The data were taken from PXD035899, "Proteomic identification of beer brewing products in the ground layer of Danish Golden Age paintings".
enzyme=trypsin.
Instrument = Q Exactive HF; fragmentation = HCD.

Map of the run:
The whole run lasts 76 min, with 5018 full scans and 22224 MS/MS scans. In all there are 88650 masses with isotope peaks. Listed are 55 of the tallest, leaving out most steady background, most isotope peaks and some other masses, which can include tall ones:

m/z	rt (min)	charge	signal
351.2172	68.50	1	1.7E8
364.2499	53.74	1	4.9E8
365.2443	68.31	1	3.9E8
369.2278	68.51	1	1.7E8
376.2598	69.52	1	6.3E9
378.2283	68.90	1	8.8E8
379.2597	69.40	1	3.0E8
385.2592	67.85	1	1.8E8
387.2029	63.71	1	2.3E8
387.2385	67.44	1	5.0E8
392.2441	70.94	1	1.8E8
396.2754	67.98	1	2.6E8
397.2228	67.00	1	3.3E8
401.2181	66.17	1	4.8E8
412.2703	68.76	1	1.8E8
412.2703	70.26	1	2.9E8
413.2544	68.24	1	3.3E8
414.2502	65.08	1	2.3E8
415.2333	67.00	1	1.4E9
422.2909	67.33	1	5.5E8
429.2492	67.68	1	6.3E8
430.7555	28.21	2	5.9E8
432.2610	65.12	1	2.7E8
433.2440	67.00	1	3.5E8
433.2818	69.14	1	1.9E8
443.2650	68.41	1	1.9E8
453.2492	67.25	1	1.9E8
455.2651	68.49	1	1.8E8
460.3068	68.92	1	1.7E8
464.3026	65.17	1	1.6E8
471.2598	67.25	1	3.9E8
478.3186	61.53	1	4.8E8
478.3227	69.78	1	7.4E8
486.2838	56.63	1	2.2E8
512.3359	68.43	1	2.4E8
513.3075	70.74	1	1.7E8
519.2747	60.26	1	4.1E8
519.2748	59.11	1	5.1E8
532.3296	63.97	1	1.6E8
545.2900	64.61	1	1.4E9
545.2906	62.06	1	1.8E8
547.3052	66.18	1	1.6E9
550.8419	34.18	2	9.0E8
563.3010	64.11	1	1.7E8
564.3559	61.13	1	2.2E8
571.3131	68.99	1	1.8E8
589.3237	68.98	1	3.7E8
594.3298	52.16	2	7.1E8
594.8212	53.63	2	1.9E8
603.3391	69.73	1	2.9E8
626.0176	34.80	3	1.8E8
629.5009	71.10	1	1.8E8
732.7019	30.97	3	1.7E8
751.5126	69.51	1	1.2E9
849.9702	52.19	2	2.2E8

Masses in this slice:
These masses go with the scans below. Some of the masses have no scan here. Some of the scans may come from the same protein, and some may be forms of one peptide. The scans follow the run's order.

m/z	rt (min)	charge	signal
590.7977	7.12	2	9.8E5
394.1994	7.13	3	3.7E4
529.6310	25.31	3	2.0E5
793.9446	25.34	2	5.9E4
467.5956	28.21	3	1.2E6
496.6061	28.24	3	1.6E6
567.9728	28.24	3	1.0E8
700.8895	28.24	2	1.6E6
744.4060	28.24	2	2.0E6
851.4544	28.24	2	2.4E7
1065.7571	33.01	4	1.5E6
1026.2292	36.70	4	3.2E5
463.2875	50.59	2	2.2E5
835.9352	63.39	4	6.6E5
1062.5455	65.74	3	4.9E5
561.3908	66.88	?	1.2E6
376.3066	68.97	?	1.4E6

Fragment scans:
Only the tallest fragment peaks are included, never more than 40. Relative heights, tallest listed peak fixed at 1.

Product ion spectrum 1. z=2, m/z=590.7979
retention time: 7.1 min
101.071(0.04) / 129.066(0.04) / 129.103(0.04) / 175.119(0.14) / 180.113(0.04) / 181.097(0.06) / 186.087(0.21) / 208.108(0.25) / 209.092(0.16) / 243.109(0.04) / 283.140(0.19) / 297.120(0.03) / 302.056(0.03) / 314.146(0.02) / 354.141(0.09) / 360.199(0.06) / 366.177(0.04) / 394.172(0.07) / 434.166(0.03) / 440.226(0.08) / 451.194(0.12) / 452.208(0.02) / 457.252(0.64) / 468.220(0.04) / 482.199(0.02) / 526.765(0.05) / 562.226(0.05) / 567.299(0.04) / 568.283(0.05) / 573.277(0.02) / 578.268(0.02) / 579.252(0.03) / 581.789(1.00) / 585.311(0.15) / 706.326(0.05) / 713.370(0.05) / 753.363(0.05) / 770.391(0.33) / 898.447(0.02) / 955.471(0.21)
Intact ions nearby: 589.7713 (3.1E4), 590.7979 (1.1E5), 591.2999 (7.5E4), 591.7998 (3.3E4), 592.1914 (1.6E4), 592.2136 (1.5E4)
Identified fragments: 101.071 a1 | 175.119 y1 | 186.087 GQ internal | 208.108 b2-H2O | 209.092 b2-NH3 | 243.109 GQG internal | 283.140 b3 | 314.146 QGQ internal | 360.199 y3 | 394.172 b4-NH3 | 440.226 y4-NH3 | 451.194 b5-NH3 | 457.252 y4 | 468.220 b5 | 526.765 y10 2+ | 568.283 y5-NH3 | 578.268 b6-H2O | 579.252 b6-NH3 | 581.789 precursor-H2O 2+ | 585.311 y5 | 706.326 b7-H2O | 713.370 y6 | 753.363 y7-NH3 | 770.391 y7 | 898.447 y8 | 955.471 y9
Plausible peptides:
1. QPGQGQQPGQR	high, 99%
From: HMW glutenin subunit (1Bx14, Q6UKZ5, Triticum aestivum)

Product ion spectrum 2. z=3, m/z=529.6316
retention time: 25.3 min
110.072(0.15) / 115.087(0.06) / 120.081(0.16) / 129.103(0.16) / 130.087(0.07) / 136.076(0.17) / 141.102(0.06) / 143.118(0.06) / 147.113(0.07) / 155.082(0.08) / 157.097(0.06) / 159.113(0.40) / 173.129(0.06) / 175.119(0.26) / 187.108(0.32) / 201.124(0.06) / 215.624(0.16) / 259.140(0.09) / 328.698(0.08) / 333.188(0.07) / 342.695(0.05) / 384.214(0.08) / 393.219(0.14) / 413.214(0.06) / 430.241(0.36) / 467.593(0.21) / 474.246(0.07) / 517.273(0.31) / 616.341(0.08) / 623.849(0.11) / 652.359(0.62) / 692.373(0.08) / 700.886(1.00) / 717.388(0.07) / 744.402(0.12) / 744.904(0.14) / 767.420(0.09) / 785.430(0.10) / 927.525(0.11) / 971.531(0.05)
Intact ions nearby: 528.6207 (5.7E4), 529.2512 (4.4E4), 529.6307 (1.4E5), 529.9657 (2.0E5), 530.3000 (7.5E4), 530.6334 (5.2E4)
Identified fragments: 136.076 imm Y | 155.082 PG internal | 159.113 a2 | 173.129 TV-CO internal | 175.119 y1 | 187.108 b2 | 201.124 TV internal | 215.624 y4 2+ | 259.140 y5 2+ | 333.188 y3 | 413.214 y4-NH3 | 430.241 y4 | 467.593 y13 3+ | 474.246 PGYR internal | 517.273 y5 | 616.341 y6 | 623.849 y11 2+ | 652.359 y12 2+ | 692.373 y13-NH3 2+ | 700.886 y13 2+ | 717.388 y7 | 744.402 y14 2+ | 744.904 y14 2+ isotope | 927.525 y9 | 971.531 b9
Plausible peptides:
1. VSPGYRPITVSPGTR	high, 99%
From: HMW glutenin subunit (1Bx14, Q6UKZ5, Triticum aestivum)

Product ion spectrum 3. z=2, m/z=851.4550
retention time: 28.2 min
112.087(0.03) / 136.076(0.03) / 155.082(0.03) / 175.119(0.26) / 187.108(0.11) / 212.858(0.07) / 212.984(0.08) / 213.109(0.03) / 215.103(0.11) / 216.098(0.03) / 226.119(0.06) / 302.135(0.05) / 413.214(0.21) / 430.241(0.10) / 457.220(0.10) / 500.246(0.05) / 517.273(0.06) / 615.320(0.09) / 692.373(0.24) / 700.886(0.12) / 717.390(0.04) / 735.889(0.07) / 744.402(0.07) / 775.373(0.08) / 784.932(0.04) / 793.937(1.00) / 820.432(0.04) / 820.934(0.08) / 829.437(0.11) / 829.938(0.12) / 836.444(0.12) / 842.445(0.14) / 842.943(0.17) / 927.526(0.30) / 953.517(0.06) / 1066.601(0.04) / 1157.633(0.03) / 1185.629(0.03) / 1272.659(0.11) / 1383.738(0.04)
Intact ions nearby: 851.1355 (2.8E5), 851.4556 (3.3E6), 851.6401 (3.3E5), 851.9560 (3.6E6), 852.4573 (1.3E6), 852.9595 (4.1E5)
Against scan 2, this peptide measures about 115.02 Da heavier. Recurring here: scan 2's y1, y4, y5, y7, y9, y13 2+ and y14 2+. Moved by the same mass: scan 2's b2 to 302.135 (b3 here).
Identified fragments: 112.087 imm R-NH3 | 136.076 imm Y | 155.082 PG internal | 175.119 y1 | 187.108 a2 | 215.103 b2 | 302.135 b3 | 413.214 y4-NH3 | 430.241 y4 | 500.246 y5-NH3 | 517.273 y5 | 692.373 y13-NH3 2+ | 700.886 y13 2+ | 717.390 y7 | 735.889 y14-NH3 2+ | 744.402 y14 2+ | 775.373 b7 | 784.932 y15-H2O 2+ | 793.937 y15 2+ | 842.445 precursor-H2O 2+ | 842.943 precursor-NH3 2+ | 927.526 y9 | 1066.601 y10-NH3 | 1157.633 a11 | 1185.629 b11 | 1272.659 b12 | 1383.738 y13-NH3
Plausible peptides:
1. DVSPGYRPITVSPGTR	high, 99%
From: HMW glutenin subunit (1Bx14, Q6UKZ5, Triticum aestivum)

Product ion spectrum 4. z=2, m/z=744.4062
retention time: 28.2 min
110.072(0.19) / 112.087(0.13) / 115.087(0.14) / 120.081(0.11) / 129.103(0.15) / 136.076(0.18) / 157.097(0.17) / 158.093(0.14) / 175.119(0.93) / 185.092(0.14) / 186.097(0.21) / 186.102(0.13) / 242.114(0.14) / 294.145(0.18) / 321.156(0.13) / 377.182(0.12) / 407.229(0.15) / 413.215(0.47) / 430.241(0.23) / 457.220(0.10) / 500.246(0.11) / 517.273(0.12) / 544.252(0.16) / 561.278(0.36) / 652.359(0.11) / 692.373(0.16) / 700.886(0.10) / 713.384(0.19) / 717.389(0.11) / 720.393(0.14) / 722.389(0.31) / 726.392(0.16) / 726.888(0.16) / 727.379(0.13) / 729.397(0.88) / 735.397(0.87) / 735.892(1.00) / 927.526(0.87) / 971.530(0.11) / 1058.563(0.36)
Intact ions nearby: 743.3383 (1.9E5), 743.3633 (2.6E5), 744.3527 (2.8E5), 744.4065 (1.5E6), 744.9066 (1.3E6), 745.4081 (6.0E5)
Relative to scan 2, this peptide measures about 99.08 Da lighter. The peaks in common include that scan's y1, y4, y5, y7, y9, y12 2+ and y13 2+.
Identified fragments: 112.087 imm R-NH3 | 136.076 imm Y | 157.097 a2 | 158.093 y1-NH3 | 175.119 y1 | 185.092 b2 | 242.114 b3 | 407.229 y8-NH3 2+ | 413.215 y4-NH3 | 430.241 y4 | 500.246 y5-NH3 | 517.273 y5 | 544.252 b5-NH3 | 561.278 b5 | 652.359 y12 2+ | 692.373 y13-NH3 2+ | 700.886 y13 2+ | 717.389 y7 | 735.397 precursor-H2O 2+ | 735.892 precursor-NH3 2+ | 927.526 y9 | 971.530 b9 | 1058.563 b10
Plausible peptides:
1. SPGYRPITVSPGTR	high, 99%
From: HMW glutenin subunit (1Bx14, Q6UKZ5, Triticum aestivum)

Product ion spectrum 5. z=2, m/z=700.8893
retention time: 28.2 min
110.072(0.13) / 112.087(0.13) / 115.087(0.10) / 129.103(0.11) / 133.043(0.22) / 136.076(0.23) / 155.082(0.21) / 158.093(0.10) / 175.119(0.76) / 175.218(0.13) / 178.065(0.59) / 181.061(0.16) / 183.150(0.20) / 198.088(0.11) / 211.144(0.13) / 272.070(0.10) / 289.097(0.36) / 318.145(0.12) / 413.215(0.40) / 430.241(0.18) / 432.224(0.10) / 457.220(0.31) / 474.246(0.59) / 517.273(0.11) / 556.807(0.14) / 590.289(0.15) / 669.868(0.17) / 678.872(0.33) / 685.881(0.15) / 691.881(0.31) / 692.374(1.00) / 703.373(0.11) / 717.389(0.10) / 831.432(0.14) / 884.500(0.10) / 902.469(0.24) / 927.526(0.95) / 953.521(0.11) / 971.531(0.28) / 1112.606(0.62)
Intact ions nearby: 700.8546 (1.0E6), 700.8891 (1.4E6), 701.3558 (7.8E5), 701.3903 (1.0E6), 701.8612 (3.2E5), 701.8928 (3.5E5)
Compared with scan 4, this peptide measures about 87.03 Da lighter. The two peak together, so the shorter may have broken off the longer in the ion source. Shared peaks include that scan's y1, y4, y5, y7 and y9. Shifted by that mass: scan 4's b3 to 155.082 (b2 here), b5 to 474.246 (b4 here), b9 to 884.500 (b8 here), b10 to 971.531 (b9 here).
Identified fragments: 112.087 imm R-NH3 | 136.076 imm Y | 155.082 b2 | 158.093 y1-NH3 | 175.119 y1 | 183.150 PI-CO internal | 211.144 PI internal | 318.145 b3 | 413.215 y4-NH3 | 430.241 y4 | 457.220 b4-NH3 | 474.246 b4 | 517.273 y5 | 691.881 precursor-H2O 2+ | 692.374 precursor-NH3 2+ | 717.389 y7 | 884.500 b8 | 927.526 y9 | 953.521 b9-H2O | 971.531 b9
Plausible peptides:
1. PGYRPITVSPGTR	high, 99%
From: HMW glutenin subunit (1Bx14, Q6UKZ5, Triticum aestivum)

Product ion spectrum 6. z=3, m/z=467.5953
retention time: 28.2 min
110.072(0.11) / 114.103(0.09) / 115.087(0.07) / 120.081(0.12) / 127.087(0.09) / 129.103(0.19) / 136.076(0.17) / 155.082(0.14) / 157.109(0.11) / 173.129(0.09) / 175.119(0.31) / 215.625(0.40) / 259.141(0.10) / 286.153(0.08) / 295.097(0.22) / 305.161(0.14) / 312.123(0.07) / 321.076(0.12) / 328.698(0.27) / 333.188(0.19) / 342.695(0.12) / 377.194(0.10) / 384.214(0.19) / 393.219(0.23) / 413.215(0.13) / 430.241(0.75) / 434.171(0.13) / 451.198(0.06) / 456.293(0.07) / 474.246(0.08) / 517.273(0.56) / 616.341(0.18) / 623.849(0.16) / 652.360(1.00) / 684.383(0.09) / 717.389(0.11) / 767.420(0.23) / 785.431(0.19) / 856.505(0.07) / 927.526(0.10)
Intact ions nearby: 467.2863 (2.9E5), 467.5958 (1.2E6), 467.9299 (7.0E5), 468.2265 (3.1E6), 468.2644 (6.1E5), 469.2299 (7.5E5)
The same neutral mass as scan 5, at another charge and at about the same time. Shared peaks include that scan's b2, b4, y1, y4, y5, y7 and y9.
Identified fragments: 127.087 a2 | 136.076 imm Y | 155.082 b2 | 157.109 y1-H2O | 175.119 y1 | 215.625 y4 2+ | 259.141 y5 2+ | 286.153 b5 2+ | 333.188 y3 | 342.695 b6 2+ | 377.194 GYR internal | 384.214 b7-H2O 2+ | 393.219 b7 2+ | 413.215 y4-NH3 | 430.241 y4 | 474.246 b4 | 517.273 y5 | 616.341 y6 | 623.849 y11 2+ | 652.360 y12 2+ | 684.383 b6 | 717.389 y7 | 767.420 b7-H2O | 785.431 b7 | 927.526 y9
Plausible peptides:
1. PGYRPITVSPGTR	high, 99%
From: HMW glutenin subunit (1Bx14, Q6UKZ5, Triticum aestivum)

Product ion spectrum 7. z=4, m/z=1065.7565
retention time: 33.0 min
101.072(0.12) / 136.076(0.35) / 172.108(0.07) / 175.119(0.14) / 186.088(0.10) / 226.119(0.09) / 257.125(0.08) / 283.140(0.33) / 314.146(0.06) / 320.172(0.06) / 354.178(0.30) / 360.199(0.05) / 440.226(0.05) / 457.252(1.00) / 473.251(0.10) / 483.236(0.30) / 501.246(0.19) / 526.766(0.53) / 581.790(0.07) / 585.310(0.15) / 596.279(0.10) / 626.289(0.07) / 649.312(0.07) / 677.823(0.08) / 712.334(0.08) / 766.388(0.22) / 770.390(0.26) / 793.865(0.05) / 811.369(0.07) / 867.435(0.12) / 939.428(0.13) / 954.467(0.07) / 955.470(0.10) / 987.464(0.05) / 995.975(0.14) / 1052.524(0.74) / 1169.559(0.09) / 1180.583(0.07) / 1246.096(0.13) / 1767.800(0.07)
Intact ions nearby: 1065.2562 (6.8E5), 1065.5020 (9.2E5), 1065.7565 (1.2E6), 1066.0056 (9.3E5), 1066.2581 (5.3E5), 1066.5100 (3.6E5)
Identified fragments: 101.072 imm Q | 136.076 imm Y | 175.119 y1 | 186.088 QG internal | 226.119 PQ internal | 257.125 QQ internal | 283.140 PGQ internal | 314.146 QQG internal | 320.172 b2 | 354.178 PQQ internal | 360.199 y3 | 440.226 y4-NH3 | 457.252 y4 | 483.236 b3 | 501.246 FPQQ internal | 526.766 y10 2+ | 585.310 y5 | 596.279 PGQGQQ internal | 626.289 PQQSGQ internal | 649.312 b11 2+ | 677.823 b12 2+ | 712.334 b13-H2O 2+ | 766.388 b6 | 770.390 y7 | 793.865 b14-H2O 2+ | 867.435 b7 | 954.467 b8 | 955.470 y9 | 987.464 y19-NH3 2+ | 995.975 y19 2+ | 1052.524 y10 | 1169.559 b10 | 1180.583 y11 | 1246.096 y24 2+ | 1767.800 b15
Plausible peptides:
1. RYYPSVTSSQQGSYYPGQAFPQQSGQGQQPGQGQQPGQR picked at isotope +2	fairly high, 90%
From: HMW glutenin subunit (1Bx14, Q6UKZ5, Triticum aestivum)

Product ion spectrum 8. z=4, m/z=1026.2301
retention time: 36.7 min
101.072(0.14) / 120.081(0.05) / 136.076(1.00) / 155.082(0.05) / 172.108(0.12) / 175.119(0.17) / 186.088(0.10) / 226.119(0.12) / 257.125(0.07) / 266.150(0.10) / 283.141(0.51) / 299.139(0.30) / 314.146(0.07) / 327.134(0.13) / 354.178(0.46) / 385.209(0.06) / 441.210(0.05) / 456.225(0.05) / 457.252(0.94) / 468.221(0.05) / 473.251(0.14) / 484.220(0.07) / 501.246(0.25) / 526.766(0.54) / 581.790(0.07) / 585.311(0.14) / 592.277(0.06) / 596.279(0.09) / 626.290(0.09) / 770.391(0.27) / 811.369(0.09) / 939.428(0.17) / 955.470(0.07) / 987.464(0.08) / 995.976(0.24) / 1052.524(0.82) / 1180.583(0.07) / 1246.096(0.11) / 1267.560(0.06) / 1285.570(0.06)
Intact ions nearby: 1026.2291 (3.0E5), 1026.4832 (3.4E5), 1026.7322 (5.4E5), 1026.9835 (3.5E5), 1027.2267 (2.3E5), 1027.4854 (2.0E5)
Against scan 1, this peptide measures about 2921.31 Da heavier. The peaks in common include that scan's y1, y4, y5, y7, y9 and y10 2+.
Identified fragments: 101.072 imm Q | 120.081 imm F | 136.076 imm Y | 155.082 PG internal | 175.119 y1 | 186.088 QG internal | 226.119 PQ internal | 257.125 QQ internal | 283.141 PGQ internal | 299.139 a2 | 314.146 QQG internal | 327.134 b2 | 354.178 PQQ internal | 385.209 PSVT internal | 441.210 PQQS internal | 457.252 y4 | 468.221 PGQGQ internal | 501.246 FPQQ internal | 526.766 y10 2+ | 585.311 y5 | 592.277 b5-H2O | 596.279 PGQGQQ internal | 626.290 PQQSGQ internal | 770.391 y7 | 955.470 y9 | 987.464 y19-NH3 2+ | 995.976 y19 2+ | 1052.524 y10 | 1180.583 y11 | 1246.096 y24 2+ | 1267.560 b12-H2O | 1285.570 b12
Plausible peptides:
1. YYPSVTSSQQGSYYPGQAFPQQSGQGQQPGQGQQPGQR	fairly high, 90%
From: HMW glutenin subunit (1Bx14, Q6UKZ5, Triticum aestivum)

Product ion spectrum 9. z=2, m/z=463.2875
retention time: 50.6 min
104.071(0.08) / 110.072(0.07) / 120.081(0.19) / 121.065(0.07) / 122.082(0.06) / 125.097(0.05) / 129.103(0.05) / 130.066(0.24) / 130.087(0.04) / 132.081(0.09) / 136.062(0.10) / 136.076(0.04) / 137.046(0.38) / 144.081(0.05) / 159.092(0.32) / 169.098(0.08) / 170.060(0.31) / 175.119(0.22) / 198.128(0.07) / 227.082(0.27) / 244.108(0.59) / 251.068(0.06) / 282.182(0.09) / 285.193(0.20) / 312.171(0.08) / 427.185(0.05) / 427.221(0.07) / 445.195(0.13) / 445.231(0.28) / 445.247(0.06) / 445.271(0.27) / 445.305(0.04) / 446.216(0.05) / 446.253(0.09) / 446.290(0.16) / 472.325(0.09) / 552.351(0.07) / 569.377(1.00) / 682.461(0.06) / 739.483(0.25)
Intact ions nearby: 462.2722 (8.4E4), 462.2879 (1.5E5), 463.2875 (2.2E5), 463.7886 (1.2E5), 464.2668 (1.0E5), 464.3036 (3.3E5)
Identified fragments: 159.092 imm W | 169.098 PA internal | 175.119 y1 | 244.108 b2 | 282.182 IPA internal | 285.193 y5 2+ | 472.325 y4 | 552.351 y5-NH3 | 569.377 y5 | 682.461 y6 | 739.483 y7
Plausible peptides:
1. WGIPALLR	high, 99%
From: HMW glutenin subunit (1Bx14, Q6UKZ5, Triticum aestivum)

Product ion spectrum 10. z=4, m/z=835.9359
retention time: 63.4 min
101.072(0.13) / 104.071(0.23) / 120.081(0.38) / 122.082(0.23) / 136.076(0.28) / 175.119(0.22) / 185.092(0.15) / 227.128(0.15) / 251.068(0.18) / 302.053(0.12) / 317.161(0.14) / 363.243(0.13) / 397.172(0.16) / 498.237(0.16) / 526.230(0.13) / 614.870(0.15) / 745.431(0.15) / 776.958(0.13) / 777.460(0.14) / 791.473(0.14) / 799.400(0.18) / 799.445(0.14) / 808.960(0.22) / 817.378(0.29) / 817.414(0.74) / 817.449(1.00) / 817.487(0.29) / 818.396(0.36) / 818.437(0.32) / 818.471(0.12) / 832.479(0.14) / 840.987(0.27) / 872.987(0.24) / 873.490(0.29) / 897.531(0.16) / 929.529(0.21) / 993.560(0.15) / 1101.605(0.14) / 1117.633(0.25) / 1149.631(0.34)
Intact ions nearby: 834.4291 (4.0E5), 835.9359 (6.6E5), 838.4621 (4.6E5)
Identified fragments: 101.072 a2 | 120.081 imm F | 136.076 imm Y | 175.119 y1 | 363.243 y6 2+ | 498.237 a5 | 526.230 b5 | 614.870 y10 2+ | 776.958 y13-CH4SO 2+ | 777.460 y13-CH4SO 2+ isotope | 808.960 y13 2+ | 840.987 y14-CH4SO 2+ | 872.987 y14 2+ | 873.490 y14 2+ isotope | 897.531 y15-CH4SO 2+ | 929.529 y15 2+ | 993.560 y16 2+ | 1117.633 y19-CH4SO 2+ | 1149.631 y19 2+
Plausible peptides:
1. AGSFYPSETTPSQQLQQM(ox)IFWGIPALLRR picked at isotope +2	fairly high, 90%
From: HMW glutenin subunit (1Bx14, Q6UKZ5, Triticum aestivum)

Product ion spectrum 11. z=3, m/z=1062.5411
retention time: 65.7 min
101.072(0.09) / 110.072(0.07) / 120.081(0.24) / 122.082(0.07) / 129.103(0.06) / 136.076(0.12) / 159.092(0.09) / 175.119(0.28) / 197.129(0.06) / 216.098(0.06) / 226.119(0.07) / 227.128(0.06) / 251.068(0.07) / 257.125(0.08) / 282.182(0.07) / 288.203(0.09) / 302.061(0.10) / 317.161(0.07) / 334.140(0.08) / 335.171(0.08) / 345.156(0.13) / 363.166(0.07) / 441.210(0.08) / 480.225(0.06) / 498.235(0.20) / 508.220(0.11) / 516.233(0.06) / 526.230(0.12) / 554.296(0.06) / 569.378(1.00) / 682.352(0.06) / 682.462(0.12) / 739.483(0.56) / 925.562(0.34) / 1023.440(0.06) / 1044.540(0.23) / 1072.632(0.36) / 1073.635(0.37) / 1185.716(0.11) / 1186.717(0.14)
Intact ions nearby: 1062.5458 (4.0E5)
Identified fragments: 101.072 a2 | 120.081 imm F | 136.076 imm Y | 159.092 imm W | 175.119 y1 | 216.098 b3 | 257.125 QQ internal | 282.182 IPA internal | 288.203 y2 | 335.171 a4 | 345.156 b4-H2O | 363.166 b4 | 441.210 PSQQ internal | 498.235 a5 | 508.220 b5-H2O | 516.233 PSETT internal | 526.230 b5 | 554.296 PSQQL internal | 569.378 y5 | 682.462 y6 | 739.483 y7 | 925.562 y8 | 1023.440 b10-H2O | 1072.632 y9 | 1073.635 y9 isotope | 1185.716 y10 | 1186.717 y10 isotope
Plausible peptides:
1. AGSFYPSETTPSQQLQ(deam)QM(ox)IFWGIPALLR picked at isotope +2	very low, 20%
2. AGSFYPSETTPSQQ(deam)LQQM(ox)IFWGIPALLR picked at isotope +2	very low, 20%
3. AGSFYPSETTPSQQLQQ(deam)M(ox)IFWGIPALLR picked at isotope +2	very low, 20%
4. AGSFYPSETTPSQ(deam)QLQQM(ox)IFWGIPALLR picked at isotope +2	very low, 20%
From: HMW glutenin subunit (1Bx14, Q6UKZ5, Triticum aestivum)

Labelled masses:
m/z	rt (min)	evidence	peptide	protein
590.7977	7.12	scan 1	QPGQGQQPGQR	1Bx14
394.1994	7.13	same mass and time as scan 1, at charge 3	QPGQGQQPGQR	1Bx14
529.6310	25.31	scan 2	VSPGYRPITVSPGTR	1Bx14
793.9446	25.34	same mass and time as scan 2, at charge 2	VSPGYRPITVSPGTR	1Bx14
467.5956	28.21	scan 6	PGYRPITVSPGTR	1Bx14
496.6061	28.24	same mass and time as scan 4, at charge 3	SPGYRPITVSPGTR	1Bx14
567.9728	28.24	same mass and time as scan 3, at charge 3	DVSPGYRPITVSPGTR	1Bx14
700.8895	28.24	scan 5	PGYRPITVSPGTR	1Bx14
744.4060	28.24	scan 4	SPGYRPITVSPGTR	1Bx14
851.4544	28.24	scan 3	DVSPGYRPITVSPGTR	1Bx14
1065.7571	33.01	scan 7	RYYPSVTSSQQGSYYPGQAFPQQSGQGQQPGQGQQPGQR picked at isotope +2	1Bx14
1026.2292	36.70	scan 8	YYPSVTSSQQGSYYPGQAFPQQSGQGQQPGQGQQPGQR	1Bx14
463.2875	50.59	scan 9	WGIPALLR	1Bx14
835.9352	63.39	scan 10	AGSFYPSETTPSQQLQQM(ox)IFWGIPALLRR picked at isotope +2	1Bx14
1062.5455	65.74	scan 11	AGSFYPSETTPSQQLQ(deam)QM(ox)IFWGIPALLR picked at isotope +2 (uncertain)	1Bx14
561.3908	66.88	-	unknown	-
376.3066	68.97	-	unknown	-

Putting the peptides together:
- Scans 1, 2, 3, 4, 5, 6, 7, 8, 9, 10 and 11: 10 peptides of HMW glutenin subunit (1Bx14, Q6UKZ5, Triticum aestivum). These scans cover residues 53-68 and 80-146 of its 795 residues.